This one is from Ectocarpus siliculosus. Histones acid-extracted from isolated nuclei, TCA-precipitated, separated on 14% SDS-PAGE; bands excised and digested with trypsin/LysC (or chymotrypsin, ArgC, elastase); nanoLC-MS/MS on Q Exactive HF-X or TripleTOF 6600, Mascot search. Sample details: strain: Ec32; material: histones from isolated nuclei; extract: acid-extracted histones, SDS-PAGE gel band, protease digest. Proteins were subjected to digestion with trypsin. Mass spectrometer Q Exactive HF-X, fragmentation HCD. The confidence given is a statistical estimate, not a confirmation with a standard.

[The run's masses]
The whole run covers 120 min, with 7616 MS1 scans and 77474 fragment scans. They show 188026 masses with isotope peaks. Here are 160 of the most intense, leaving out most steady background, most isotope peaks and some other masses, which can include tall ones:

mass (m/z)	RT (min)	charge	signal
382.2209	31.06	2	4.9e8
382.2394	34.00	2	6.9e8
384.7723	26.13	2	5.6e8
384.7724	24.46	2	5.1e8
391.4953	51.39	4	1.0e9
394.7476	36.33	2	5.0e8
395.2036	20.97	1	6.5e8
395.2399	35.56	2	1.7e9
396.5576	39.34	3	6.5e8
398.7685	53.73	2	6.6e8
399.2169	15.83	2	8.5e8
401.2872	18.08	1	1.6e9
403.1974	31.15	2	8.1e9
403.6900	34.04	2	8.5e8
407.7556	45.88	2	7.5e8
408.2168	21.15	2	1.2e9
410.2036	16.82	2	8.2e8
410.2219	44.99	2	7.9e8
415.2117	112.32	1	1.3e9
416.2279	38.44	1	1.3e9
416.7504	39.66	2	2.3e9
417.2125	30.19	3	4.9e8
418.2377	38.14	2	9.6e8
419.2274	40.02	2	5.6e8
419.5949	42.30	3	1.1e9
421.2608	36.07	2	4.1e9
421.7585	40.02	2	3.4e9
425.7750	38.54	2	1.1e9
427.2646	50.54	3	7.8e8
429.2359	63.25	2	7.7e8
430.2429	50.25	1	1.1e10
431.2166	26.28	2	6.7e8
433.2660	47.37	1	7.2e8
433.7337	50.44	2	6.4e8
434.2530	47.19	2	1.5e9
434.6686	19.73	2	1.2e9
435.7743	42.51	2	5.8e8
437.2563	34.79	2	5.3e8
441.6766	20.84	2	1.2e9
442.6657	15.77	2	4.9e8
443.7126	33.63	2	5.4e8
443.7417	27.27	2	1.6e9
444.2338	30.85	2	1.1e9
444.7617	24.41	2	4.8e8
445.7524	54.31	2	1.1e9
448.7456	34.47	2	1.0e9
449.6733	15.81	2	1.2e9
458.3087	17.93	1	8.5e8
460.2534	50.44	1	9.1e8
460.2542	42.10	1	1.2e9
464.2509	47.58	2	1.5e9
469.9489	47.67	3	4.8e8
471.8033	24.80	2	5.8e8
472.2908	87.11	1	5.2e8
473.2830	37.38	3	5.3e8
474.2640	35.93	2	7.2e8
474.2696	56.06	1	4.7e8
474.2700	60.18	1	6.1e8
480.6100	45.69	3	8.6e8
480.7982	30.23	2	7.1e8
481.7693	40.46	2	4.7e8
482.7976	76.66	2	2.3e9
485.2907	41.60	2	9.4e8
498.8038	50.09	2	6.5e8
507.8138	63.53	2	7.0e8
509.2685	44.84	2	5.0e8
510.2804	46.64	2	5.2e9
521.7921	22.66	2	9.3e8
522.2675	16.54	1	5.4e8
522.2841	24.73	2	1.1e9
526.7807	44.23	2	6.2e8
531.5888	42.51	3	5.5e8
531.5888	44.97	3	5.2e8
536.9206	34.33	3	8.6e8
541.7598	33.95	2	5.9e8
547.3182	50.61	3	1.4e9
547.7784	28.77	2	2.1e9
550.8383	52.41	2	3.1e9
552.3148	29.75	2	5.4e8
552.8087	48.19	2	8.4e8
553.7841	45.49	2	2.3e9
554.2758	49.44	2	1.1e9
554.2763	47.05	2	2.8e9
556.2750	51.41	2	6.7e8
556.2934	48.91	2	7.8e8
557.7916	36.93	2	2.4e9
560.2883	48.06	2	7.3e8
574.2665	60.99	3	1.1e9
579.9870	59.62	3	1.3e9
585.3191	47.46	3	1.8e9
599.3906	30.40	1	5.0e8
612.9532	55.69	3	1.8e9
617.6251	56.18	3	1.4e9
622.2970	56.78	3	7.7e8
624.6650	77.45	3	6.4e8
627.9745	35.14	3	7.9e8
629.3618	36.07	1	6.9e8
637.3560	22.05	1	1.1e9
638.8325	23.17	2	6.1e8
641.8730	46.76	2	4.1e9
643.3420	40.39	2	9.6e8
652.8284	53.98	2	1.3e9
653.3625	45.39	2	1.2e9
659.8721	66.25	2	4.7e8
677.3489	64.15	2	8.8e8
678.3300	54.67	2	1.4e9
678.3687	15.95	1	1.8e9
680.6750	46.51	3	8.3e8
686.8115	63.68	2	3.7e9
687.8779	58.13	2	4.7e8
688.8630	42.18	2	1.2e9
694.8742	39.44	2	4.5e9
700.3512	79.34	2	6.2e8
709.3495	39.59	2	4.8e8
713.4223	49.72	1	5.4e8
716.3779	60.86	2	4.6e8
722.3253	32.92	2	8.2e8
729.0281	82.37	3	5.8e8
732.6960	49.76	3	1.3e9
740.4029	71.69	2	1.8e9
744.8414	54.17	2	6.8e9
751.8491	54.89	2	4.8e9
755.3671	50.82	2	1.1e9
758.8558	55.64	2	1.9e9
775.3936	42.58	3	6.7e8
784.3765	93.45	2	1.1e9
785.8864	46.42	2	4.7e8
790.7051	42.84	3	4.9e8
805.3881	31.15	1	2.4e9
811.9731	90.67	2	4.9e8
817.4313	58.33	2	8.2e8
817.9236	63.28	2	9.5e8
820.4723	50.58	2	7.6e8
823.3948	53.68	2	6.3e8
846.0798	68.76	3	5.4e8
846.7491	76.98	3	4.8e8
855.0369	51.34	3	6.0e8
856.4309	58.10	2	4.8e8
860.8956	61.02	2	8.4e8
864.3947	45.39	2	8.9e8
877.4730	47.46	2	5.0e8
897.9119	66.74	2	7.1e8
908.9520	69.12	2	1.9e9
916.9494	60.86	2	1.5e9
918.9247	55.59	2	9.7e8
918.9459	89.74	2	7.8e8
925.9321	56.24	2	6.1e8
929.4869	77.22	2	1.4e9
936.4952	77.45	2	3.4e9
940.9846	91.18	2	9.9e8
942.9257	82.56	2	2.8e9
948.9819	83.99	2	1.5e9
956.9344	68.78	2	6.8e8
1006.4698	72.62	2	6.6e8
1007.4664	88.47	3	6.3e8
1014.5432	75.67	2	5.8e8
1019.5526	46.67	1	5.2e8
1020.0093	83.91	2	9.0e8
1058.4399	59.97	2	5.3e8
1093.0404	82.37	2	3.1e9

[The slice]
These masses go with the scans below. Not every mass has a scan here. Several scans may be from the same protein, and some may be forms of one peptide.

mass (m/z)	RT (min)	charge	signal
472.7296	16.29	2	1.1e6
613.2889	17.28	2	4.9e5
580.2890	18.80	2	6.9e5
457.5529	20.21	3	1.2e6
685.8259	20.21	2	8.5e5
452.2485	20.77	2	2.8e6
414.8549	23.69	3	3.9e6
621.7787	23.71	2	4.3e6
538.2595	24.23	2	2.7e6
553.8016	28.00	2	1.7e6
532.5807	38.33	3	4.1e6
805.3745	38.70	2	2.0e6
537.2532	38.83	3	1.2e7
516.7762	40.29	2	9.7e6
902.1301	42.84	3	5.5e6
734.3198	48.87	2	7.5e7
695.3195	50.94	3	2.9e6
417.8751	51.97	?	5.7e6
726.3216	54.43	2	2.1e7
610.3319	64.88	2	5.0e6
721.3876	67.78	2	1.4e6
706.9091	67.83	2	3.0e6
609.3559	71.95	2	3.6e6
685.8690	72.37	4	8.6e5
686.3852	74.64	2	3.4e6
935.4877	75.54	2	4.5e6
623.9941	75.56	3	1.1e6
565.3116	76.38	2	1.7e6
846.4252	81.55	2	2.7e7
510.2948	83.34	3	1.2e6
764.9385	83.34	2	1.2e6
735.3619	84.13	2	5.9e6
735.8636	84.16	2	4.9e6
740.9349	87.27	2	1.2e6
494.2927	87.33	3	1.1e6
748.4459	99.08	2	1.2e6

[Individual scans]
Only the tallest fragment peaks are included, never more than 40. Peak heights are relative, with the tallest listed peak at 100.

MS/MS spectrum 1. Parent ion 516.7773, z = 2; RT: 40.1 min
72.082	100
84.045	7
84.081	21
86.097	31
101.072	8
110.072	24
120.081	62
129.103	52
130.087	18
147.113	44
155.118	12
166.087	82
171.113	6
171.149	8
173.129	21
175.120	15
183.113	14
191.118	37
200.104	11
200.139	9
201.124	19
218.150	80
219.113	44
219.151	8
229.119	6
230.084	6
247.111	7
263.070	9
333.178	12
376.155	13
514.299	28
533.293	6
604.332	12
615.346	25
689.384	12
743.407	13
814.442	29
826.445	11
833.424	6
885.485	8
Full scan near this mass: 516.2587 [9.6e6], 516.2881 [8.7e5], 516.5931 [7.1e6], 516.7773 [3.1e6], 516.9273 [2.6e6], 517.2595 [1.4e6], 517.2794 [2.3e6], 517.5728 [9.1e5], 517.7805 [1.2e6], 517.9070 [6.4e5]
Assigned peaks: 175.12 (y1 +R); 514.30 (y4 +PLE); 615.35 (y5 +T); 743.41 (y6 +Q); 814.44 (y7 +A); 885.49 (y8 +A); 219.11 (b2 +FA); 191.12 (a2); 84.05 (imm. E-18); 86.10 (imm. L/I); 101.07 (imm. Q); 120.08 (imm. F)
Suggested sequence: FAAQTPLER
How sure: near certain, 99%
Protein: Uncharacterized protein (Esi_0173_0067, D7FN35)

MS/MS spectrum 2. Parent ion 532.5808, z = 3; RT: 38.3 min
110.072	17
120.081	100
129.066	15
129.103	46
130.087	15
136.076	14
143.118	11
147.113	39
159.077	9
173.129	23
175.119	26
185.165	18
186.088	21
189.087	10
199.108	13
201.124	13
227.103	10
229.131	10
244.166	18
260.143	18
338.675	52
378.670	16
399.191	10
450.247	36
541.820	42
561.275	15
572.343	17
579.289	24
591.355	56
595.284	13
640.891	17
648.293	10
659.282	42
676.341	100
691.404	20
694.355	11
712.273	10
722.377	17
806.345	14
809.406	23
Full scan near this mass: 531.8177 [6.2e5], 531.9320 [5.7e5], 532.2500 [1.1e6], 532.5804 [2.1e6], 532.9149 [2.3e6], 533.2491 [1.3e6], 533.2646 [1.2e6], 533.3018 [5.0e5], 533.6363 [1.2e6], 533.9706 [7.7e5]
Assigned peaks: 175.12 (y1 +R); 450.25 (y3 +FQ); 579.29 (y4 +E); 676.34 (y5 +P); 338.68 (y5(2+)); 659.28 (b7); 806.35 (b8 +F); 561.28 (y4-18); 595.28 (b7-64); 199.11 (PE-28 internal); 227.10 (PE internal); 120.08 (imm. F)
Suggested sequence: KM[+15.9949]GPGGDFNPEFQR
How sure: very likely, 90%
Protein: Plectin/eS10 N-terminal domain-containing protein (Esi_0071_0067, D7G639)

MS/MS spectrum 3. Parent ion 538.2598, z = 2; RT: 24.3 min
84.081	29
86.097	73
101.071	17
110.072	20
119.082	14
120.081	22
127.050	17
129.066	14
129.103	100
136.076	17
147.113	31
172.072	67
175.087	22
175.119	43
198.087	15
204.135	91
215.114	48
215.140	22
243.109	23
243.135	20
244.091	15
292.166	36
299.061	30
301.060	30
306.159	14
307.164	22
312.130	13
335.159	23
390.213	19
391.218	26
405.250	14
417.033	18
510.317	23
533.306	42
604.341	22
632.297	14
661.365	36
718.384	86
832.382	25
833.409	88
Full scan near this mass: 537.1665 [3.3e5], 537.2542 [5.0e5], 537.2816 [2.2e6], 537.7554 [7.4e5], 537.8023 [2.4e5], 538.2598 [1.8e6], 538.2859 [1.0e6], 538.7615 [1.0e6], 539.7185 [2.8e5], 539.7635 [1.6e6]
Assigned peaks: 175.12 (y1 +R); 533.31 (y5); 604.34 (y6 +A); 661.37 (y7 +G); 718.38 (y8 +G); 833.41 (y9 +D); 172.07 (b3 +GGG); 243.11 (b4 +A); 215.11 (a4); 244.09 (GAD internal); 86.10 (imm. L/I)
Suggested sequence: GGGADGGASSLAR
How sure: near certain, 99%
Protein: Uncharacterized protein (Esi_0173_0067, D7FN35)

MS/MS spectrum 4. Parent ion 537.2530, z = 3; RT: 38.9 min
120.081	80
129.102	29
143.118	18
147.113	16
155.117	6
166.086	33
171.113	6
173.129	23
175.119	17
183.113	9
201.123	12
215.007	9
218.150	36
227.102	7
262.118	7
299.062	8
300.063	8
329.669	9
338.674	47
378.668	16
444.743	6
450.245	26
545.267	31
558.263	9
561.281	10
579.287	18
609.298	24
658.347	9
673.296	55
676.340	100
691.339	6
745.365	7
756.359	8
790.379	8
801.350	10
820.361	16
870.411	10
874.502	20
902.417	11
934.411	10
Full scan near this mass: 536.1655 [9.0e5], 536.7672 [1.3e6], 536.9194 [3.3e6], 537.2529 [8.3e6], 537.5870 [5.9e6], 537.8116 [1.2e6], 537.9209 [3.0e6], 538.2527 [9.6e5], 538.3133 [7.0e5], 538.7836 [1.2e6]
Assigned peaks: 175.12 (y1 +R); 450.25 (y3 +FQ); 579.29 (y4 +E); 676.34 (y5 +P); 338.67 (y5(2+)); 790.38 (y6 +N); 673.30 (b7); 820.36 (b8 +F); 934.41 (b9 +N); 561.28 (y4-18); 329.67 (y5-18(2+)); 227.10 (PE internal); 262.12 (FN internal); 120.08 (imm. F)
Suggested sequence: K[+14.0157]MGP[+15.9949]GGDFNPEFQR
How sure: toss-up, 40%
Other possibilities: K[+14.0157]M[+15.9949]GPGGDFNPEFQR, long shot, 35%; KM[+15.9949]GPGGD[+14.0157]FNPEFQR, long shot, 10%; something unlisted, long shot, 15%
Too few site-determining ions to place the modification firmly.
Protein: Plectin/eS10 N-terminal domain-containing protein (Esi_0071_0067, D7G639)

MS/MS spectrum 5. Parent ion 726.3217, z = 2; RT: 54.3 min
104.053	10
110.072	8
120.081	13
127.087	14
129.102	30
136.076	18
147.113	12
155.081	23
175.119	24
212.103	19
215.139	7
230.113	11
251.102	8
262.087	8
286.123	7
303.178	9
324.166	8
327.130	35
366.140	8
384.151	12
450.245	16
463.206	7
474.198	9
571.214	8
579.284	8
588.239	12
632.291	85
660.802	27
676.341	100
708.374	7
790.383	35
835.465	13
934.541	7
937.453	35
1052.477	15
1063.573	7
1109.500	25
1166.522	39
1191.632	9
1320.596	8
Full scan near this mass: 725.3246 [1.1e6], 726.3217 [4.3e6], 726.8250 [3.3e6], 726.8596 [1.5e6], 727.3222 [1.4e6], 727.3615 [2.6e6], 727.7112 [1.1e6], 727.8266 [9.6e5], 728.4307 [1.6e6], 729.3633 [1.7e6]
Against scan 2, this peptide measures about 144.09 Da lighter. Shared peaks include that scan's y1, y3, y4 and y5.
Assigned peaks: 175.12 (y1 +R); 303.18 (y2 +Q); 450.25 (y3 +F); 579.28 (y4 +E); 676.34 (y5 +P); 790.38 (y6 +N); 937.45 (y7 +F); 1052.48 (y8 +D); 1109.50 (y9 +G); 1166.52 (y10 +G); 632.29 (y11(2+) +P); 1320.60 (y12 +G); 660.80 (y12(2+)); 286.12 (b3 +MGP); 127.09 (GP-28 internal); 155.08 (GP internal); 212.10 (NP internal); 327.13 (PGGD internal); 474.20 (DFNP internal); 588.24 (PGGDFN internal); 104.05 (imm. M); 120.08 (imm. F)
Suggested sequence: MGPGGDFNPEFQR
How sure: near certain, 99%
Protein: Plectin/eS10 N-terminal domain-containing protein (Esi_0071_0067, D7G639)

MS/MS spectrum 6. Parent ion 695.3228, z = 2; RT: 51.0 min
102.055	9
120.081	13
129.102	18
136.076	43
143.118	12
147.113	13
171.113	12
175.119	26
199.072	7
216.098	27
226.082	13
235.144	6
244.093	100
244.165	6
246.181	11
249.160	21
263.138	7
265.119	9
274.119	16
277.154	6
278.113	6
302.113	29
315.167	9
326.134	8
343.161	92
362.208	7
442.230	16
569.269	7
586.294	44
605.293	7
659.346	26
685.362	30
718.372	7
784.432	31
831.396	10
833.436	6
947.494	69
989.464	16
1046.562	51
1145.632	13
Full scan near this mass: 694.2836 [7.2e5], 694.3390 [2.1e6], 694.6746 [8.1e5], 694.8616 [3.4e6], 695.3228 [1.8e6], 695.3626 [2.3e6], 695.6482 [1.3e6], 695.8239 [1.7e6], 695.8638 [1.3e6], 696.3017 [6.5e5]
Assigned peaks: 175.12 (y1 +R); 659.35 (y7); 831.40 (y9 +GD); 989.46 (y11 +SA); 302.11 (b2 +DW); 274.12 (a2)
Suggested sequence: DWVSAGDPTGAASR
How sure: likely, 80%
Other possibilities: something unlisted, long shot, 20%
Protein: Uncharacterized protein (Esi_0173_0067, D7FN35), if the peptide is right
Probably mixed in: NEVVYVVPQADR (2+), giving 244.09 (b2); 343.16 (b3); 442.23 (b4); 586.29 (y5); 605.29 (b5); 685.36 (y6); 784.43 (y7); 947.49 (y8); 1046.56 (y9); 1145.63 (y10)

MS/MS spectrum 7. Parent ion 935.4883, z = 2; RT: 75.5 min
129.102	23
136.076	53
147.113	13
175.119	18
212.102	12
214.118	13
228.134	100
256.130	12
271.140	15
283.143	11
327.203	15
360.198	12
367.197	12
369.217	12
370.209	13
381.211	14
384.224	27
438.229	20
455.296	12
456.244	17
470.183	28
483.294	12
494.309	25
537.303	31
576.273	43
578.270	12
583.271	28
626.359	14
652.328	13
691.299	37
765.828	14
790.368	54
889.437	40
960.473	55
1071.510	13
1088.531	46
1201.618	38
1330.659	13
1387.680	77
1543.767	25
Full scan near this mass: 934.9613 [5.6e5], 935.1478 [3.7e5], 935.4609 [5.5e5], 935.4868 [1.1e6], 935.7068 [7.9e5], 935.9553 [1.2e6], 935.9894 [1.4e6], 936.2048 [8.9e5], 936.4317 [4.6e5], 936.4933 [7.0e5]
Assigned peaks: 175.12 (y1 +R); 360.20 (y3 +QG); 576.27 (y5 +SE); 691.30 (y6 +D); 790.37 (y7 +V); 889.44 (y8 +V); 960.47 (y9 +A); 1088.53 (y10 +Q); 1201.62 (y11 +L); 1330.66 (y12 +E); 1387.68 (y13 +G); 1543.77 (y15 +GV); 228.13 (b2 +LN); 327.20 (b3 +V); 384.22 (b4 +G); 483.29 (b5 +V); 1071.51 (y10-17); 367.20 (b4-17); 652.33 (b7-17); 455.30 (a5); 214.12 (NV internal); 271.14 (NVG internal); 370.21 (NVGV internal)
Suggested sequence: LNVGVGELQAVVDSEQGR
How sure: near certain, 99%
Protein: Uncharacterized protein (Esi_0173_0067, D7FN35)

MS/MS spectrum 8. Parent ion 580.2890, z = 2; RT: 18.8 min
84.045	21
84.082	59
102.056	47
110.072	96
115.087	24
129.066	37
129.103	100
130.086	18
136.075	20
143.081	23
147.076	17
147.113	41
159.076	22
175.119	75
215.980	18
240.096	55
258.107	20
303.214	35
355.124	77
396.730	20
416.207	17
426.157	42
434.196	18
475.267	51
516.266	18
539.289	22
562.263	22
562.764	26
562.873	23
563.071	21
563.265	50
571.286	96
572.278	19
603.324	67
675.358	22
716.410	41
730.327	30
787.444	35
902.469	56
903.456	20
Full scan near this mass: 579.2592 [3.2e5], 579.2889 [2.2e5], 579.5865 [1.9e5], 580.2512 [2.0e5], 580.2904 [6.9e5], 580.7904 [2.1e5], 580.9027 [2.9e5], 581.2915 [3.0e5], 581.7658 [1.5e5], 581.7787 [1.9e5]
Assigned peaks: 147.11 (y1 +K); 303.21 (y2 +R); 475.27 (y4 +GD); 603.32 (y5 +Q); 716.41 (y6 +L); 787.44 (y7 +A); 902.47 (y8 +D); 258.11 (b2 +EQ); 129.10 (y1-18); 130.09 (y1-17); 240.10 (b2-18); 355.12 (b3-18); 426.16 (b4-18); 102.06 (a1); 571.29 (p-18(2+)); 84.05 (imm. E-18); 84.08 (imm. K-17)
Suggested sequence: EQDALQGDRK
How sure: near certain, 99%
Protein: Uncharacterized protein (Esi_0173_0067, D7FN35)

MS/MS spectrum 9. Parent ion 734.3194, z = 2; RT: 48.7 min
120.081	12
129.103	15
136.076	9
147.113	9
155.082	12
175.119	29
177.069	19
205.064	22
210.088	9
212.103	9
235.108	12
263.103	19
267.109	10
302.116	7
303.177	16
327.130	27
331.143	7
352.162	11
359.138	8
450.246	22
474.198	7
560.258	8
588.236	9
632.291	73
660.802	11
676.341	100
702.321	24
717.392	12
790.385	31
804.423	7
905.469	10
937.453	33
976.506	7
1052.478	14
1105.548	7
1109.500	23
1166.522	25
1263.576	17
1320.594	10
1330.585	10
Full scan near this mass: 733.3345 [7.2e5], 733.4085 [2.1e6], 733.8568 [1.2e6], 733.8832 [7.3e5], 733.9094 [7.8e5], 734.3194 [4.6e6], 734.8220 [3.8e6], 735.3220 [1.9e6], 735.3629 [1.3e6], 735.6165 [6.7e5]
Compared with scan 5, the neutral mass is about 16.00 Da heavier. Shared peaks include scan 5's y6, y7, y8, y9, y10, y11(2+), y12 and y12(2+). Shifted by that mass: scan 5's b3 to 302.12.
Assigned peaks: 175.12 (y1 +R); 303.18 (y2 +Q); 450.25 (y3 +F); 676.34 (y5 +PE); 790.39 (y6 +N); 937.45 (y7 +F); 1052.48 (y8 +D); 1109.50 (y9 +G); 1166.52 (y10 +G); 1263.58 (y11 +P); 632.29 (y11(2+)); 1320.59 (y12 +G); 660.80 (y12(2+)); 205.06 (b2 +M[+15.9949]G); 302.12 (b3 +P); 359.14 (b4 +G); 352.16 (b5-64); 177.07 (a2); 331.14 (a4); 702.32 (p-64(2+)); 155.08 (GP internal); 212.10 (NP internal); 327.13 (PGGD internal); 474.20 (DFNP internal); 120.08 (imm. F)
Suggested sequence: M[+15.9949]GPGGDFNPEFQR
How sure: near certain, 99%
Protein: Plectin/eS10 N-terminal domain-containing protein (Esi_0071_0067, D7G639)
Probably mixed in: DFVEATSPSGTTVR (2+), giving 263.10 (b2); 717.39 (y7); 804.42 (y8); 905.47 (y9); 976.51 (y10); 1105.55 (y11)

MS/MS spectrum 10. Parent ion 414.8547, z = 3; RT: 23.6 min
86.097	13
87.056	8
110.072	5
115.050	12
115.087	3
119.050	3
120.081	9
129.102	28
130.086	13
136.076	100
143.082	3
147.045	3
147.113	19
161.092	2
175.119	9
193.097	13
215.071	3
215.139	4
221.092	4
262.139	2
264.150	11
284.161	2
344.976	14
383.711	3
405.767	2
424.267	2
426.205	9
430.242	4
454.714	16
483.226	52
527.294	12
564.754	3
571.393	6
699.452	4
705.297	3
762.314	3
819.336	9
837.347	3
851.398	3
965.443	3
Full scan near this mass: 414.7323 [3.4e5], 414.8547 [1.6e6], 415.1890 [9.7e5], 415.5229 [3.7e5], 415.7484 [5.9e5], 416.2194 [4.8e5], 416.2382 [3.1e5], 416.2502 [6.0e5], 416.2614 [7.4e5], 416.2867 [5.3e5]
Assigned peaks: 147.11 (y1 +K); 262.14 (y2 +D); 851.40 (y8); 426.21 (y8(2+)); 454.71 (y9(2+) +G); 965.44 (y10 +G); 483.23 (y10(2+)); 564.75 (y11(2+) +Y); 115.05 (b2 +GG); 129.10 (y1-18); 130.09 (y1-17); 87.06 (a2); 193.10 (GY-28 internal); 221.09 (GY internal); 120.08 (imm. F); 136.08 (imm. Y)
Suggested sequence: GGYGGGGDRFGDK
How sure: near certain, 99%
Protein: Plectin/eS10 N-terminal domain-containing protein (Esi_0071_0067, D7G639)

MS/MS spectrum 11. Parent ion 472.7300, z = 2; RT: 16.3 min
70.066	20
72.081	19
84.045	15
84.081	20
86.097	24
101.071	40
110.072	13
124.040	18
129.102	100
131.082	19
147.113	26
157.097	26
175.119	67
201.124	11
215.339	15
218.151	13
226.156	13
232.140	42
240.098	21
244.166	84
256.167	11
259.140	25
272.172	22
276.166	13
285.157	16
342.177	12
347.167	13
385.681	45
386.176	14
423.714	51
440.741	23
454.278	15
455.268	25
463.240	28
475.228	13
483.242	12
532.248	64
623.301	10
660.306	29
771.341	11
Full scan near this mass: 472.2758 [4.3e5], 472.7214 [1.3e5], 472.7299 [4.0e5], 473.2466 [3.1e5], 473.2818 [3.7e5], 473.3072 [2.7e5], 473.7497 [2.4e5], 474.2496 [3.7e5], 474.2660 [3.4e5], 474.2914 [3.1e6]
Assigned peaks: 175.12 (y1 +R); 232.14 (y2 +G); 347.17 (y3 +D); 475.23 (y5 +GA); 532.25 (y6 +G); 660.31 (y7 +Q); 157.10 (b2 +GV); 285.16 (b3 +Q); 771.34 (y8-17); 385.68 (y8-18(2+)); 386.18 (y8-17(2+)); 129.10 (a2); 72.08 (imm. V); 84.05 (imm. Q-17); 101.07 (imm. Q)
Suggested sequence: GVQQGGADGR
How sure: near certain, 99%
Protein: Uncharacterized protein (Esi_0173_0067, D7FN35)

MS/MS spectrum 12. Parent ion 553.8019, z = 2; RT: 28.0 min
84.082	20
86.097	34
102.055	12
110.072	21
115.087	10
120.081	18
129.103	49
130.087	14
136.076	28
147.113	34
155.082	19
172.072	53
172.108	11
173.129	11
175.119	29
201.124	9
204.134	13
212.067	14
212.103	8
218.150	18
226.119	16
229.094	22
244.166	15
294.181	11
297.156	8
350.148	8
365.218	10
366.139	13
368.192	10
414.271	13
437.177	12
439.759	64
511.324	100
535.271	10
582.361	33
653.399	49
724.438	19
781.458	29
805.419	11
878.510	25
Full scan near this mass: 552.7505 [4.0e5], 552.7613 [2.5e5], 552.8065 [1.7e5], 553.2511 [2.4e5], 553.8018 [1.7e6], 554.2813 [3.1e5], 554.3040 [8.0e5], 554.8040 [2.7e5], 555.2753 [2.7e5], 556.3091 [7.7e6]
Assigned peaks: 147.11 (y1 +K); 218.15 (y2 +A); 414.27 (y4 +PV); 511.32 (y5 +P); 582.36 (y6 +A); 653.40 (y7 +A); 724.44 (y8 +A); 781.46 (y9 +G); 878.51 (y10 +P); 439.76 (y10(2+)); 172.07 (b2 +NG); 229.09 (b3 +G); 129.10 (y1-18); 130.09 (y1-17); 201.12 (y2-17); 212.07 (b3-17); 366.14 (b5-17); 437.18 (b6-17); 155.08 (GP internal); 212.10 (GGP internal); 226.12 (PGA internal); 294.18 (PPV internal); 297.16 (PGAA internal); 365.22 (APPV internal); 368.19 (PGAAA internal); 84.08 (imm. K-17)
Suggested sequence: NGGPGAAAPPVAK
How sure: near certain, 99%
Protein: Uncharacterized protein (Esi_0173_0067, D7FN35)

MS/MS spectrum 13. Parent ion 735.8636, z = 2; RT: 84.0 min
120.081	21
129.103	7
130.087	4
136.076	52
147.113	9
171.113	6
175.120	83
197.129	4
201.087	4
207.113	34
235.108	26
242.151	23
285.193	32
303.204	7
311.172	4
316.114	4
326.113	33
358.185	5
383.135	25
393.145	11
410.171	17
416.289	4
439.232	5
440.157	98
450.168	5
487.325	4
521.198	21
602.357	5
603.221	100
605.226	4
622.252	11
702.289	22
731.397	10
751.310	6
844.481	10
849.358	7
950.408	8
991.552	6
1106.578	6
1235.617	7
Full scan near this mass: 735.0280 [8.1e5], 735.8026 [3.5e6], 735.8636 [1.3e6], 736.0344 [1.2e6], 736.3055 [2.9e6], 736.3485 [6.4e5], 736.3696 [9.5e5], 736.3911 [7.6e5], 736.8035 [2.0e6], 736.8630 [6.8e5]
Assigned peaks: 147.11 (y1 +K); 303.20 (y3 +GV); 416.29 (y4 +L); 487.33 (y5 +A); 602.36 (y6 +D); 731.40 (y7 +E); 844.48 (y8 +L); 991.55 (y9 +F); 1106.58 (y10 +D); 1235.62 (y11 +E); 235.11 (b2 +YA); 129.10 (y1-18); 130.09 (y1-17); 285.19 (y3-18); 207.11 (a2); 242.15 (ALG internal); 316.11 (AED internal); 120.08 (imm. F); 136.08 (imm. Y)
Suggested sequence: YAEDFLEDALGVK at M+1
How sure: near certain, 99%
Protein: Uncharacterized protein (Esi_0173_0067, D7FN35)

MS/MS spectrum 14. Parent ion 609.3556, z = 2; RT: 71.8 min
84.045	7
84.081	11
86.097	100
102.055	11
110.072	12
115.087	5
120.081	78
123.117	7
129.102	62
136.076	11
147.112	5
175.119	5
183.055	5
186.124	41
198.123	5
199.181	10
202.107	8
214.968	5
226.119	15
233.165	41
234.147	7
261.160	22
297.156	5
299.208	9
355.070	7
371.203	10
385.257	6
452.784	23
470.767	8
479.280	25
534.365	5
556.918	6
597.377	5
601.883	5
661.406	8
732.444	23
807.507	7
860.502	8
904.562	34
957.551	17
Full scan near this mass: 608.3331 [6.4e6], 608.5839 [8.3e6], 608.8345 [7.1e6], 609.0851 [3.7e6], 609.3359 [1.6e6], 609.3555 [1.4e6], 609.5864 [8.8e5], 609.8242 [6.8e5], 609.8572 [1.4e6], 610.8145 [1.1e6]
Assigned peaks: 175.12 (y1 +R); 385.26 (y3 +PL); 661.41 (y5 +YL); 732.44 (y6 +A); 860.50 (y7 +Q); 957.55 (y8 +P); 479.28 (y8(2+)); 261.16 (b2 +FI); 470.77 (y8-17(2+)); 233.17 (a2); 198.12 (PQ-28 internal); 226.12 (PQ internal); 297.16 (PQA internal); 84.05 (imm. Q-17); 86.10 (imm. L/I); 120.08 (imm. F); 136.08 (imm. Y)
Suggested sequence: FIPQAYLPLR
How sure: near certain, 99%
Protein: Uncharacterized protein (Esi_0173_0067, D7FN35)
Probably mixed in: VSM[+15.9949]YNDEIFIIGKPPILLHSK (4+), giving 147.11 (y1); 234.15 (y2); 371.20 (y3); 597.38 (y5); 807.51 (y7); 904.56 (y8)

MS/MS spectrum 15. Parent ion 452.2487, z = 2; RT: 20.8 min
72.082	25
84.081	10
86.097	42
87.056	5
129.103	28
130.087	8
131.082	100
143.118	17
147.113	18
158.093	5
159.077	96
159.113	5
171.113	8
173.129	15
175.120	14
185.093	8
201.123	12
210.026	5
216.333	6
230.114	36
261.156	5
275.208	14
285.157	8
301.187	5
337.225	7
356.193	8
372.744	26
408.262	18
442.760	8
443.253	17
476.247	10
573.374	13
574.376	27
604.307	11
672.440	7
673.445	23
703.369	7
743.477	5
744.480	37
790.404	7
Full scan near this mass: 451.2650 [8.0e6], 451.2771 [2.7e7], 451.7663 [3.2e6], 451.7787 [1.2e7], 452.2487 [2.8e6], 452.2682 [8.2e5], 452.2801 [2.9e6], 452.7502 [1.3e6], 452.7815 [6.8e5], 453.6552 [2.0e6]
Assigned peaks: 147.11 (y1 +K); 261.16 (y2 +N); 476.25 (y4 +SQ); 604.31 (y5 +Q); 703.37 (y6 +V); 790.40 (y7 +S); 201.12 (b2 +LS); 129.10 (y1-18); 130.09 (y1-17); 230.11 (y4-17(2+)); 173.13 (a2); 72.08 (imm. V); 84.08 (imm. K-17); 86.10 (imm. L/I); 87.06 (imm. N)
Suggested sequence: LSVQSQNK
How sure: very likely, 95%
Protein: Uncharacterized protein (Esi_0173_0067, D7FN35)

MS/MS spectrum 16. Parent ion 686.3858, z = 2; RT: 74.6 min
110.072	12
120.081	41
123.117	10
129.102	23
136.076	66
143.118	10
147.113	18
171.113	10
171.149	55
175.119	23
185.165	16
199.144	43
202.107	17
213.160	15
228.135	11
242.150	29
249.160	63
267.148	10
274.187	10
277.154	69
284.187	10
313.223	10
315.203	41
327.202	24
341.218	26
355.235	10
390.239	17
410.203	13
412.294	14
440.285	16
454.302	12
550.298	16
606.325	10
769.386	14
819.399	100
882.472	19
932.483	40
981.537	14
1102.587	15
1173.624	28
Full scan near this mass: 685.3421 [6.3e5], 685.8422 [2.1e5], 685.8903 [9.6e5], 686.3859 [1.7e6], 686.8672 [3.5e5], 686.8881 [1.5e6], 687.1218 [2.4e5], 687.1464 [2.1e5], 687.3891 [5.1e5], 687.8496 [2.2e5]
Assigned peaks: 175.12 (y1 +R); 274.19 (y2 +V); 550.30 (y4 +FE); 819.40 (y7 +PGD); 410.20 (y7(2+)); 932.48 (y8 +L); 1102.59 (y10 +GI); 1173.62 (y11 +A); 199.14 (b2 +VV); 327.20 (b4 +AG); 440.29 (b5 +I); 171.15 (a2); 412.29 (a5); 143.12 (VA-28 internal); 171.11 (VA internal); 228.14 (VAG internal); 242.15 (AGI internal); 341.22 (VAGI internal); 355.24 (AGIL internal); 120.08 (imm. F)
Suggested sequence: VVAGILPGDFEVR
How sure: near certain, 99%
Protein: Uncharacterized protein (Esi_0173_0067, D7FN35)

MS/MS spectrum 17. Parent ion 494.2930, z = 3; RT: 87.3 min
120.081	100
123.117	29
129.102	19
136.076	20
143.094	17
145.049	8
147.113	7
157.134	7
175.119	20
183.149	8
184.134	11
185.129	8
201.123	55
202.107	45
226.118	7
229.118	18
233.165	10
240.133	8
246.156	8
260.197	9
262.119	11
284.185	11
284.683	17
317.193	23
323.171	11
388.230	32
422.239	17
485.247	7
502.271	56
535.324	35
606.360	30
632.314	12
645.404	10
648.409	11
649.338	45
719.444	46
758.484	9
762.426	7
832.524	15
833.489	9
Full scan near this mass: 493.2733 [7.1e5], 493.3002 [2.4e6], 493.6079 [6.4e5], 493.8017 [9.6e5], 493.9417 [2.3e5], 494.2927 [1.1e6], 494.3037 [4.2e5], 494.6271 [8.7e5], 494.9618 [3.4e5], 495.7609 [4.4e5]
Assigned peaks: 175.12 (y1 +R); 246.16 (y2 +A); 317.19 (y3 +A); 388.23 (y4 +A); 502.27 (y5 +N); 649.34 (y6 +F); 762.43 (y7 +I); 535.32 (b5); 648.41 (b6 +L); 719.44 (b7 +A); 832.52 (b8 +I); 485.25 (y5-17); 632.31 (y6-17); 183.15 (a2); 157.13 (LA-28 internal); 185.13 (LA internal); 226.12 (PQ internal); 262.12 (FN internal); 323.17 (PPQ internal); 422.24 (PPQV internal); 606.36 (PPQVLA internal); 120.08 (imm. F)
Suggested sequence: IPPQVLAIFNAAAR
How sure: near certain, 99%
Protein: Uncharacterized protein (Esi_0173_0067, D7FN35)

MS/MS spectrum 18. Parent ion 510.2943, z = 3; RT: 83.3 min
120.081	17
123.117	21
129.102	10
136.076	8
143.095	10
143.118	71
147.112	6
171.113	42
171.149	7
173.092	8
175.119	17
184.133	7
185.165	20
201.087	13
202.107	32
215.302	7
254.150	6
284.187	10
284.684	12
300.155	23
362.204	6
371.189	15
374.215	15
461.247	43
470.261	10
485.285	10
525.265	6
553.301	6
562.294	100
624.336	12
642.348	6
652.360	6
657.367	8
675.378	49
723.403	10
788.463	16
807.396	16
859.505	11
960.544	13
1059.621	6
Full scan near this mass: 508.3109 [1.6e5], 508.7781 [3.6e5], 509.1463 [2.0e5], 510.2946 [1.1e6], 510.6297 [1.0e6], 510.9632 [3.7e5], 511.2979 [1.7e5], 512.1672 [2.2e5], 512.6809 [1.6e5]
Assigned peaks: 175.12 (y1 +R); 374.22 (y3 +AQ); 461.25 (y4 +S); 562.29 (y5 +T); 675.38 (y6 +L); 788.46 (y7 +L); 859.51 (y8 +A); 960.54 (y9 +T); 1059.62 (y10 +V); 171.11 (b2 +AV); 300.16 (b3 +E); 371.19 (b4 +A); 470.26 (b5 +V); 657.37 (y6-18); 652.36 (b7-18); 723.40 (b8-18); 143.12 (a2); 173.09 (TA internal); 201.09 (EA internal)
Suggested sequence: AVEAVVTALLTSAQR
How sure: near certain, 99%
Protein: Uncharacterized protein (Esi_0173_0067, D7FN35)

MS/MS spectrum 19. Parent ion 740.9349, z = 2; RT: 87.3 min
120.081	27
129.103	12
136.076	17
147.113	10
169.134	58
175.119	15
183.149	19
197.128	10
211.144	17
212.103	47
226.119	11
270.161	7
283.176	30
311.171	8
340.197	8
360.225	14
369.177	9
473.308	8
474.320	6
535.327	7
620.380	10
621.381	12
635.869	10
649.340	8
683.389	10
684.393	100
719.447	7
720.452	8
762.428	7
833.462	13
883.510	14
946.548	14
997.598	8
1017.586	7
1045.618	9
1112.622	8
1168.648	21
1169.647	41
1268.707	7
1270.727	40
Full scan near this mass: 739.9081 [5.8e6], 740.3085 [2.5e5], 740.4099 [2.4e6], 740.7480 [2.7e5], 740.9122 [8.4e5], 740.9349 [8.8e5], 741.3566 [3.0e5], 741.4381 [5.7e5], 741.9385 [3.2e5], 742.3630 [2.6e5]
Same neutral mass as scan 17, at another charge and at about the same time. Shared peaks include scan 17's b5, b7, y1, y6 and y7.
Assigned peaks: 175.12 (y1 +R); 649.34 (y6); 762.43 (y7 +I); 833.46 (y8 +A); 946.55 (y9 +L); 1045.62 (y10 +V); 1270.73 (y12 +PQ); 635.87 (y12(2+)); 684.39 (y13(2+) +P); 211.14 (b2 +IP); 535.33 (b5 +PQV); 719.45 (b7 +LA); 183.15 (a2); 226.12 (PQ internal); 120.08 (imm. F)
Suggested sequence: IPPQVLAIFNAAAR
How sure: near certain, 99%
Protein: Uncharacterized protein (Esi_0173_0067, D7FN35)
Probably mixed in: GGPVGDLYVFLNVK (2+), giving 147.11 (y1); 212.10 (b3); 311.17 (b4); 360.23 (y3); 473.31 (y4); 620.38 (y5)

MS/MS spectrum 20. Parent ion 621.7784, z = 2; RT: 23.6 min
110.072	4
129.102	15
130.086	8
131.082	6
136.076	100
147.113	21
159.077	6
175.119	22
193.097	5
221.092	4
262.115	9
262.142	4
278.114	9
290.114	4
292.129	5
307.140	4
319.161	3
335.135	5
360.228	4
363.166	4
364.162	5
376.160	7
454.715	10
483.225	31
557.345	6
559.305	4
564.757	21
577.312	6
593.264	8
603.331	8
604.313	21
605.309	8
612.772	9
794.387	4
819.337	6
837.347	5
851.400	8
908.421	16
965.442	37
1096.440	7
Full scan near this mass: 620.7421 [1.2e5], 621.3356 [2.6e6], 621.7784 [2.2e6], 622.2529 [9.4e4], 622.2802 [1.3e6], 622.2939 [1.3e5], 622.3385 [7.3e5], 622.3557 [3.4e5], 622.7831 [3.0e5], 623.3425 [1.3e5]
Same neutral mass as scan 10, in a different charge state and at about the same time. The peaks in common include that scan's y1, y2, y8, y9(2+), y10, y10(2+) and y11(2+).
Assigned peaks: 147.11 (y1 +K); 262.14 (y2 +D); 319.16 (y3 +G); 851.40 (y8); 908.42 (y9 +G); 454.72 (y9(2+)); 965.44 (y10 +G); 483.23 (y10(2+)); 564.76 (y11(2+) +Y); 593.26 (y12(2+) +G); 278.11 (b3 +GGY); 335.14 (b4 +G); 1096.44 (b12); 129.10 (y1-18); 130.09 (y1-17); 605.31 (y5-17); 307.14 (a4); 612.77 (p-18(2+)); 193.10 (GY-28 internal); 221.09 (GY internal); 136.08 (imm. Y)
Suggested sequence: GGYGGGGDRFGDK
How sure: near certain, 99%
Protein: Plectin/eS10 N-terminal domain-containing protein (Esi_0071_0067, D7G639)

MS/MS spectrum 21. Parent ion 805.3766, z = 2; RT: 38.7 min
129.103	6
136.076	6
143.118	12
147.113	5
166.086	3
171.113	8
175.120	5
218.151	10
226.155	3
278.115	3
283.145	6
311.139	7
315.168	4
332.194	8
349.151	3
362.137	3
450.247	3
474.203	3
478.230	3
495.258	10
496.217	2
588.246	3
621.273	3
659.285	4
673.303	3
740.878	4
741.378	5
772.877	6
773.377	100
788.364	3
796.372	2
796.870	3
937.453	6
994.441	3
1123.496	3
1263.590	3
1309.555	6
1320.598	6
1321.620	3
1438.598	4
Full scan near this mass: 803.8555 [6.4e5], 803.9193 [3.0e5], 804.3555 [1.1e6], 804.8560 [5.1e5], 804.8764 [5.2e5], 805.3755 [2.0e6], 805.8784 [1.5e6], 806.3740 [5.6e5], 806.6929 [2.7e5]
Assigned peaks: 175.12 (y1 +R); 450.25 (y3 +FQ); 937.45 (y7); 1263.59 (y11); 1320.60 (y12 +G); 673.30 (b7); 226.16 (b2-64); 773.38 (p-64(2+)); 796.37 (p-18(2+)); 796.87 (p-17(2+))
Suggested sequence: K[+14.0157]M[+15.9949]GPGGDFNPEFQR
How sure: toss-up, 40%
Other possibilities: something unlisted, toss-up, 60%
Protein: Plectin/eS10 N-terminal domain-containing protein (Esi_0071_0067, D7G639), if the peptide is right

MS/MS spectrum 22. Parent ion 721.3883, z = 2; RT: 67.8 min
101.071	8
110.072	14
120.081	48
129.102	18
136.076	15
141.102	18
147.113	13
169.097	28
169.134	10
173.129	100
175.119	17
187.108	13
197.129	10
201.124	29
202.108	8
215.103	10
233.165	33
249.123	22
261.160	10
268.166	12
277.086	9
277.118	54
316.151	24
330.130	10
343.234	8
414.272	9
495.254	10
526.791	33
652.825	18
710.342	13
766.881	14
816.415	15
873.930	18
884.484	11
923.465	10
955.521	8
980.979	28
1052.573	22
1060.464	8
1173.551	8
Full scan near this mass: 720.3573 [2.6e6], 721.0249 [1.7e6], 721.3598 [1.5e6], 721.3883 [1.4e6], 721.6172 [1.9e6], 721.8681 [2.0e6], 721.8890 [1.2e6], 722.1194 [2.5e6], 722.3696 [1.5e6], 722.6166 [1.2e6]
Assigned peaks: 147.11 (y1 +K); 343.23 (y3 +PV); 414.27 (y4 +A); 884.48 (y10); 955.52 (y11 +A); 1052.57 (y12 +P); 526.79 (y12(2+)); 277.12 (b2 +FE); 129.10 (y1-18); 249.12 (a2); 268.17 (APV internal); 120.08 (imm. F)
Suggested sequence: FELPAGGLDGAAPVK
How sure: near certain, 99%
Protein: Uncharacterized protein (Esi_0173_0067, D7FN35)

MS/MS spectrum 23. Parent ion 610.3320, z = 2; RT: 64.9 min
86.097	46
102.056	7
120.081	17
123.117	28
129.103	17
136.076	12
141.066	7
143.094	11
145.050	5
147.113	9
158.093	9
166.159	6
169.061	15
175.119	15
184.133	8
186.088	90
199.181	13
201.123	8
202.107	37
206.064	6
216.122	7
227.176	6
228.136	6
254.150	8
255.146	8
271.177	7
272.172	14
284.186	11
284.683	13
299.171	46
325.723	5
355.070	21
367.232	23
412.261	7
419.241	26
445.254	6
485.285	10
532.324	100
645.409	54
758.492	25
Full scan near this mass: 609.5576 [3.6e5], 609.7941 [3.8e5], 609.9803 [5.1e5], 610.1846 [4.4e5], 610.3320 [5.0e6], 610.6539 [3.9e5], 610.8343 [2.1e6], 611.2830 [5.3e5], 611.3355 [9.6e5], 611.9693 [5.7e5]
Assigned peaks: nothing assigned
Suggested sequence: unassigned

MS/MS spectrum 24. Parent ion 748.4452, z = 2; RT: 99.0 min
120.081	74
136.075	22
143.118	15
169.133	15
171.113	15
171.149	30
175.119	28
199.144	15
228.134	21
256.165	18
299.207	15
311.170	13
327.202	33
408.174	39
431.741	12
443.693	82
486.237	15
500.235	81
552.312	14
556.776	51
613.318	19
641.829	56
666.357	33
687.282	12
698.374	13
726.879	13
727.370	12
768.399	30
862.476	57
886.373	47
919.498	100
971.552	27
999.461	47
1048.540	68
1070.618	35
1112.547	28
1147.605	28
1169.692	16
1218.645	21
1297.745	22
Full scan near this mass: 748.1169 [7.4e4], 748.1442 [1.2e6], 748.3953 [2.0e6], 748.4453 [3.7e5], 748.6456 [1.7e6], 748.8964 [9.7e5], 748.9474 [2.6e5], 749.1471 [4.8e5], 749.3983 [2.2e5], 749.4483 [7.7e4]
Assigned peaks: 175.12 (y1 +R); 971.55 (y8); 1070.62 (y9 +V); 1169.69 (y10 +V); 1297.75 (y12 +GA); 199.14 (b2 +VV); 256.17 (b3 +G); 327.20 (b4 +A); 171.15 (a2); 299.21 (a4)
Suggested sequence: VVGAVVDEIINLVR
How sure: very likely, 90%
Protein: Uncharacterized protein (Esi_0173_0067, D7FN35)
Probably mixed in: DRHYDAGALLLGLGTFAAVEGPVNTYLR (4+), giving 552.31 (y4); 666.36 (y5); 687.28 (b5); 862.48 (y7); 886.37 (b8); 919.50 (y8); 999.46 (b9); 1048.54 (y9); 1112.55 (b10); 1147.61 (y10); 1218.65 (y11)

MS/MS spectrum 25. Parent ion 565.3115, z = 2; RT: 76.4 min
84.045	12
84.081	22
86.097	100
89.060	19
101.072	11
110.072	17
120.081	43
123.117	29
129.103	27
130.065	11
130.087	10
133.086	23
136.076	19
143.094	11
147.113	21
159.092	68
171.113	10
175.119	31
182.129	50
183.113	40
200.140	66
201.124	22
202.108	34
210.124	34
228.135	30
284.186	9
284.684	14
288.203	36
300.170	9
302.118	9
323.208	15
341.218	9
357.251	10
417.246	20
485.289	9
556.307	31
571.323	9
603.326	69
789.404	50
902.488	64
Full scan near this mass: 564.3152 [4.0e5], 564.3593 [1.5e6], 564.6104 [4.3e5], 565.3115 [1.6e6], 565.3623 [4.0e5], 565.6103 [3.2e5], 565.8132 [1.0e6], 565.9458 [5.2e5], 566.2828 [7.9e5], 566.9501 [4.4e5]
Assigned peaks: 175.12 (y1 +R); 288.20 (y2 +L); 417.25 (y3 +E); 603.33 (y4 +W); 789.40 (y5 +W); 902.49 (y6 +L); 228.14 (b2 +QV); 341.22 (b3 +L); 210.12 (b2-18); 323.21 (b3-18); 101.07 (a1); 200.14 (a2); 556.31 (p-18(2+)); 300.17 (LW internal); 84.05 (imm. E-18); 86.10 (imm. L/I); 159.09 (imm. W)
Suggested sequence: QVLWWELR
How sure: near certain, 99%
Protein: Uncharacterized protein (Esi_0173_0067, D7FN35)

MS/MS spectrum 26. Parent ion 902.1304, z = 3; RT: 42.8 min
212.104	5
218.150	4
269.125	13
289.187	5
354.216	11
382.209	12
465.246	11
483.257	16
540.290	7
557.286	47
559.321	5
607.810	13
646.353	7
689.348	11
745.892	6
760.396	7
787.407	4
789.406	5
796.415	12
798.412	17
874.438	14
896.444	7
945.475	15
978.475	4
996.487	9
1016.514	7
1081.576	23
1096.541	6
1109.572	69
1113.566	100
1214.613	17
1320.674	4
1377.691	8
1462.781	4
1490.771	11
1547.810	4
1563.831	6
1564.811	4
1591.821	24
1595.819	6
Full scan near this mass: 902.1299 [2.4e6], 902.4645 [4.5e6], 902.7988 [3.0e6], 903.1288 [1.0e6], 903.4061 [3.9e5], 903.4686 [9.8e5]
Assigned peaks: 218.15 (y2 +AK); 289.19 (y3 +A); 559.32 (y7); 646.35 (y8 +S); 760.40 (y9 +N); 874.44 (y10 +N); 945.48 (y11 +A); 1016.51 (y12 +A); 1113.57 (y13 +P); 557.29 (y13(2+)); 1214.61 (y14 +T); 607.81 (y14(2+)); 1595.82 (y19); 798.41 (y19(2+)); 540.29 (b5); 996.49 (b11); 1109.57 (b12 +L); 1320.67 (b15 +PGG); 1377.69 (b16 +G); 689.35 (b16(2+)); 1490.77 (b17 +L); 745.89 (b17(2+)); 1591.82 (b18 +T); 796.42 (b18(2+)); 1096.54 (y13-17); 789.41 (y19-18(2+)); 269.13 (b3-18); 978.48 (b11-18); 787.41 (b18-18(2+)); 1081.58 (a12); 1462.78 (a17); 1563.83 (a18); 212.10 (NP internal); 382.21 (PGGGL internal); 483.26 (PGGGLT internal)
Suggested sequence: ATNPRPGASGSLPGGGLTPAANNSGAAAAAK
How sure: near certain, 99%
Protein: Uncharacterized protein (Esi_0173_0067, D7FN35)

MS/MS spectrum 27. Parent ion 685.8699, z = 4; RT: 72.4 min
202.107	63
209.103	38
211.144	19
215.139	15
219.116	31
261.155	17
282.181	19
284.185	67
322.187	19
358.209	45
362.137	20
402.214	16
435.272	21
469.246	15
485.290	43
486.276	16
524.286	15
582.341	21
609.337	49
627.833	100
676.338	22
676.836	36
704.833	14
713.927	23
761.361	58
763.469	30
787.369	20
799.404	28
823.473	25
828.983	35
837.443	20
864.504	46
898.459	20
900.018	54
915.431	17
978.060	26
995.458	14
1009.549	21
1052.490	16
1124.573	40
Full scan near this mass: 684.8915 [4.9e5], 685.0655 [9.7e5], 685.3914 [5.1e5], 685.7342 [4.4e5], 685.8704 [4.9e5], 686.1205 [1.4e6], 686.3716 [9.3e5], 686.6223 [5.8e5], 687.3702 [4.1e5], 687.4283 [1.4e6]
Assigned peaks: 261.16 (y3 +GGK); 358.21 (y4 +P); 787.37 (y7 +WDQ); 915.43 (y8 +Q); 1052.49 (y9 +H); 704.83 (y13(2+)); 209.10 (b2 +HA); 322.19 (b3 +L); 435.27 (b4 +L); 582.34 (b5 +F); 469.25 (y5-17); 282.18 (PLA internal)
Suggested sequence: HALLFKPLAVEIGAEVHQWDQPGGK
How sure: near certain, 99%
Protein: Uncharacterized protein (Esi_0173_0067, D7FN35)
Probably mixed in: M[+15.9949]VDWSLVYVSR (2+), giving 362.14 (b3); 524.29 (y4); 823.47 (y7); 1009.55 (y8); 1124.57 (y9)

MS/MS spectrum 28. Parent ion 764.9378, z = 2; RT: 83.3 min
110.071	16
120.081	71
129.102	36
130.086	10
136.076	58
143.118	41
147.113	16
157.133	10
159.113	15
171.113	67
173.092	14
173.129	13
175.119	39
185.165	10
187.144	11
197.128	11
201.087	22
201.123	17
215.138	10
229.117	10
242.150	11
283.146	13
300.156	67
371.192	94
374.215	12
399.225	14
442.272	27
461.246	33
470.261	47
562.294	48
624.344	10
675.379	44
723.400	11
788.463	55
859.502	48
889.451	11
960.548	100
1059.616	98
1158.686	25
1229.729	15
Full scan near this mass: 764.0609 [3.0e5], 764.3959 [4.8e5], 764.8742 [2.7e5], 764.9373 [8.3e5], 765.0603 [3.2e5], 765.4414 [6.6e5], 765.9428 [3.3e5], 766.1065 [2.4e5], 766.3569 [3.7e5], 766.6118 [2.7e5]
Same neutral mass as scan 18, at another charge and at about the same time. Shared peaks include scan 18's y3, y4, y5, y6, y7, y8, y9 and y10.
Assigned peaks: 175.12 (y1 +R); 374.22 (y3 +AQ); 461.25 (y4 +S); 562.29 (y5 +T); 675.38 (y6 +L); 788.46 (y7 +L); 859.50 (y8 +A); 960.55 (y9 +T); 1059.62 (y10 +V); 1158.69 (y11 +V); 1229.73 (y12 +A); 171.11 (b2 +AV); 300.16 (b3 +E); 371.19 (b4 +A); 470.26 (b5 +V); 723.40 (b8-18); 143.12 (a2); 173.09 (TA internal); 173.13 (VT-28 internal); 187.14 (LT-28 internal); 197.13 (LT-18 internal); 201.09 (EA internal); 201.12 (VT internal); 215.14 (LT internal); 229.12 (VE internal); 399.23 (VEAV internal)
Suggested sequence: AVEAVVTALLTSAQR
How sure: near certain, 99%
Protein: Uncharacterized protein (Esi_0173_0067, D7FN35)

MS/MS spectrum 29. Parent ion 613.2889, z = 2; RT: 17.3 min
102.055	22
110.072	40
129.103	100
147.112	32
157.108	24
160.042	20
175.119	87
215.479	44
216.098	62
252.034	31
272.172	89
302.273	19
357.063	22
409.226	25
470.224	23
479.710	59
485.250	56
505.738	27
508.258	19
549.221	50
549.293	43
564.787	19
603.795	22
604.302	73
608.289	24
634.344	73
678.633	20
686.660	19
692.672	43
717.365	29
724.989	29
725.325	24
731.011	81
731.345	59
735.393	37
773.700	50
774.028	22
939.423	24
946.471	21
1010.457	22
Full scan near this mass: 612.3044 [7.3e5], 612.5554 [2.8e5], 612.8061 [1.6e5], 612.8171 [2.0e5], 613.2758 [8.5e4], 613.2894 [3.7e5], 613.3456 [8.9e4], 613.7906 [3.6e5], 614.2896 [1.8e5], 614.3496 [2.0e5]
Assigned peaks: 175.12 (y1 +R); 272.17 (y2 +P); 409.23 (y3 +H); 634.34 (y5 +PQ); 735.39 (y6 +T); 470.22 (y8(2+) +GM[+15.9949]); 505.74 (y9(2+) +A); 216.10 (b2 +TN); 157.11 (y1-18); 110.07 (imm. H)
Suggested sequence: TNAGM[+15.9949]TPQHPR
How sure: near certain, 99%
Protein: Uncharacterized protein (Esi_0173_0067, D7FN35)

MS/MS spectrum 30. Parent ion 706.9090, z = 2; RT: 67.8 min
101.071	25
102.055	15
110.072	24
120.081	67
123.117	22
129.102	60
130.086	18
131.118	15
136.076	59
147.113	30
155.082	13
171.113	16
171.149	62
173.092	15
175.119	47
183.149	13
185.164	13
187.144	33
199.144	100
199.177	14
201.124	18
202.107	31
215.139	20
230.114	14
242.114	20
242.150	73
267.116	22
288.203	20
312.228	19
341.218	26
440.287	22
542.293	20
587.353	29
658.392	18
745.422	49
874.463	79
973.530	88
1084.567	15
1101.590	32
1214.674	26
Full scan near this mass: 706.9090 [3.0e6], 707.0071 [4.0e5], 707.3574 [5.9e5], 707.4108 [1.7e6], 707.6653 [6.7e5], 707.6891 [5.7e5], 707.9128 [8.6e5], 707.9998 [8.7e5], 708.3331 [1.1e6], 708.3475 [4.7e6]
Assigned peaks: 175.12 (y1 +R); 288.20 (y2 +L); 587.35 (y5 +GIE); 658.39 (y6 +A); 745.42 (y7 +S); 874.46 (y8 +E); 973.53 (y9 +V); 1101.59 (y10 +Q); 1214.67 (y11 +L); 199.14 (b2 +VV); 312.23 (b3 +L); 440.29 (b4 +Q); 1084.57 (y10-17); 542.29 (y10-18(2+)); 171.15 (a2); 171.11 (GI internal); 242.15 (LQ internal); 341.22 (VLQ internal); 101.07 (imm. Q); 102.06 (imm. E)
Suggested sequence: VVLQVESAGIELR
How sure: near certain, 99%
Protein: Uncharacterized protein (Esi_0173_0067, D7FN35)

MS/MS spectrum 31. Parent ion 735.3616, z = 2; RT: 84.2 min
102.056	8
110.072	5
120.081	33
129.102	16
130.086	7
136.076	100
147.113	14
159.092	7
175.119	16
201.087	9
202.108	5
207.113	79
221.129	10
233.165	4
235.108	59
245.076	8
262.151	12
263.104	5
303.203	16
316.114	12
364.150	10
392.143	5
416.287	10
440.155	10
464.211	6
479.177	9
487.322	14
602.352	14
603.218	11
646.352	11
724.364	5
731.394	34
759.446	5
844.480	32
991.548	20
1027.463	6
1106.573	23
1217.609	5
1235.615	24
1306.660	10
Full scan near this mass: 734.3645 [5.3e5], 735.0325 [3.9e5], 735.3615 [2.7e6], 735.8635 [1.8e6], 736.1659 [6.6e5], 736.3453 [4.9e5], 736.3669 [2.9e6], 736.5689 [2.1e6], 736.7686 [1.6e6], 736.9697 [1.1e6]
Assigned peaks: 147.11 (y1 +K); 303.20 (y3 +GV); 416.29 (y4 +L); 487.32 (y5 +A); 602.35 (y6 +D); 731.39 (y7 +E); 844.48 (y8 +L); 991.55 (y9 +F); 1106.57 (y10 +D); 1235.62 (y11 +E); 1306.66 (y12 +A); 235.11 (b2 +YA); 364.15 (b3 +E); 479.18 (b4 +D); 129.10 (y1-18); 130.09 (y1-17); 1217.61 (y11-18); 207.11 (a2); 201.09 (AE internal); 245.08 (ED internal); 263.10 (DF internal); 316.11 (AED internal); 392.14 (EDF internal); 102.06 (imm. E); 120.08 (imm. F); 136.08 (imm. Y)
Suggested sequence: YAEDFLEDALGVK
How sure: near certain, 99%
Protein: Uncharacterized protein (Esi_0173_0067, D7FN35)

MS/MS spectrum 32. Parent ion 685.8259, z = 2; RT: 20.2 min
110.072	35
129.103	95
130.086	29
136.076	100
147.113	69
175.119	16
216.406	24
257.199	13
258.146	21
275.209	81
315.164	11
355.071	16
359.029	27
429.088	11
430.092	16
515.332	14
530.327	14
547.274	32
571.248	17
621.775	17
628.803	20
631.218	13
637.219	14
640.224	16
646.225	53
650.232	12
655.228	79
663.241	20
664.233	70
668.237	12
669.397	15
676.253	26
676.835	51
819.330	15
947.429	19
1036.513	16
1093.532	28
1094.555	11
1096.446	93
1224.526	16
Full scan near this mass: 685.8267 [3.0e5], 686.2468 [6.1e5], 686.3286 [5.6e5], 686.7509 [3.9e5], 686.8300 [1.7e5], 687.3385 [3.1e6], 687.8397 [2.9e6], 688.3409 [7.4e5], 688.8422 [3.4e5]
Relative to scan 10, the neutral mass is about 128.09 Da heavier. The peaks in common include scan 10's y1. Shifted by that mass, divided by the ion's charge: that scan's y10 to 1093.53 (y11 here), y10(2+) to 547.27 (y11(2+) here), y11(2+) to 628.80 (y12(2+) here).
Assigned peaks: 147.11 (y1 +K); 275.21 (y2 +K); 1036.51 (y10); 1093.53 (y11 +G); 547.27 (y11(2+)); 628.80 (y12(2+) +Y); 1096.45 (b12); 1224.53 (b13 +K); 129.10 (y1-18); 130.09 (y1-17); 257.20 (y2-18); 136.08 (imm. Y)
Suggested sequence: GGYGGGGDRFGDKK
How sure: very likely, 90%
Protein: Plectin/eS10 N-terminal domain-containing protein (Esi_0071_0067, D7G639)

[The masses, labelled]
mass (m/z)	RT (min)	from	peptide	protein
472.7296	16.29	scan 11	GVQQGGADGR	Uncharacterized protein (D7FN35)
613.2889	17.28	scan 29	TNAGM[+15.9949]TPQHPR	Uncharacterized protein (D7FN35)
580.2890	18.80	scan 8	EQDALQGDRK	Uncharacterized protein (D7FN35)
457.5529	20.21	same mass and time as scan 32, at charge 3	GGYGGGGDRFGDKK	Plectin/eS10 N-terminal domain-containing protein (D7G639)
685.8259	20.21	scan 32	GGYGGGGDRFGDKK	Plectin/eS10 N-terminal domain-containing protein (D7G639)
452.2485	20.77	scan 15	LSVQSQNK	Uncharacterized protein (D7FN35)
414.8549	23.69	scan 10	GGYGGGGDRFGDK	Plectin/eS10 N-terminal domain-containing protein (D7G639)
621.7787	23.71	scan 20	GGYGGGGDRFGDK	Plectin/eS10 N-terminal domain-containing protein (D7G639)
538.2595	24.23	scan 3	GGGADGGASSLAR	Uncharacterized protein (D7FN35)
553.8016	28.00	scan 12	NGGPGAAAPPVAK	Uncharacterized protein (D7FN35)
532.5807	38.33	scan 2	KM[+15.9949]GPGGDFNPEFQR	Plectin/eS10 N-terminal domain-containing protein (D7G639)
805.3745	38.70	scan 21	K[+14.0157]M[+15.9949]GPGGDFNPEFQR (only a guess)	Plectin/eS10 N-terminal domain-containing protein (D7G639), if the peptide is right
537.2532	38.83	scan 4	K[+14.0157]MGP[+15.9949]GGDFNPEFQR (site uncertain)	Plectin/eS10 N-terminal domain-containing protein (D7G639)
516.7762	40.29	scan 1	FAAQTPLER	Uncharacterized protein (D7FN35)
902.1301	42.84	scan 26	ATNPRPGASGSLPGGGLTPAANNSGAAAAAK	Uncharacterized protein (D7FN35)
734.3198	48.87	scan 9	M[+15.9949]GPGGDFNPEFQR	Plectin/eS10 N-terminal domain-containing protein (D7G639)
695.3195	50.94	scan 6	DWVSAGDPTGAASR (uncertain)	Uncharacterized protein (D7FN35), if the peptide is right
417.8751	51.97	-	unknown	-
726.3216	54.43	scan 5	MGPGGDFNPEFQR	Plectin/eS10 N-terminal domain-containing protein (D7G639)
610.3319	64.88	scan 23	unknown	-
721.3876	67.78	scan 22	FELPAGGLDGAAPVK	Uncharacterized protein (D7FN35)
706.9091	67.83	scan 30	VVLQVESAGIELR	Uncharacterized protein (D7FN35)
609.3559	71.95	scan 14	FIPQAYLPLR	Uncharacterized protein (D7FN35)
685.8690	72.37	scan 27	HALLFKPLAVEIGAEVHQWDQPGGK	Uncharacterized protein (D7FN35)
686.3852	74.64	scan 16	VVAGILPGDFEVR	Uncharacterized protein (D7FN35)
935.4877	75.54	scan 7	LNVGVGELQAVVDSEQGR	Uncharacterized protein (D7FN35)
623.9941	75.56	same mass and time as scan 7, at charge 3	LNVGVGELQAVVDSEQGR	Uncharacterized protein (D7FN35)
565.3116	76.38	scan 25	QVLWWELR	Uncharacterized protein (D7FN35)
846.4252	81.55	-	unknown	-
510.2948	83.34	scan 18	AVEAVVTALLTSAQR	Uncharacterized protein (D7FN35)
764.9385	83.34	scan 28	AVEAVVTALLTSAQR	Uncharacterized protein (D7FN35)
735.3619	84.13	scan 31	YAEDFLEDALGVK	Uncharacterized protein (D7FN35)
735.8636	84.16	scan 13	YAEDFLEDALGVK at M+1	Uncharacterized protein (D7FN35)
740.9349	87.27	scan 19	IPPQVLAIFNAAAR	Uncharacterized protein (D7FN35)
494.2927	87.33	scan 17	IPPQVLAIFNAAAR	Uncharacterized protein (D7FN35)
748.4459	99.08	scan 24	VVGAVVDEIINLVR	Uncharacterized protein (D7FN35)

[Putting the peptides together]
- Scans 1, 3, 7, 8, 11, 12, 13, 14, 15, 16, 17, 18, 19, 22, 24, 25, 26, 27, 28, 29, 30 and 31: 19 peptides of Uncharacterized protein (Esi_0173_0067, D7FN35). These scans cover residues 124-136, 141-148, 176-190, 226-234, 240-249, 264-273, 313-343, 358-382, 393-424, 431-440, 805-817, 840-852, 882-889, 908-920, 989-1002, 1011-1021, 1094-1106 and 1193-1207 of its 1230 residues. Scan 6 may belong here too.
- Scans 2, 4, 5, 9, 10, 20 and 32: 4 peptides of Plectin/eS10 N-terminal domain-containing protein (Esi_0071_0067, D7G639). These scans cover residues 115-141 of its 160 residues. Scan 21 may belong here too.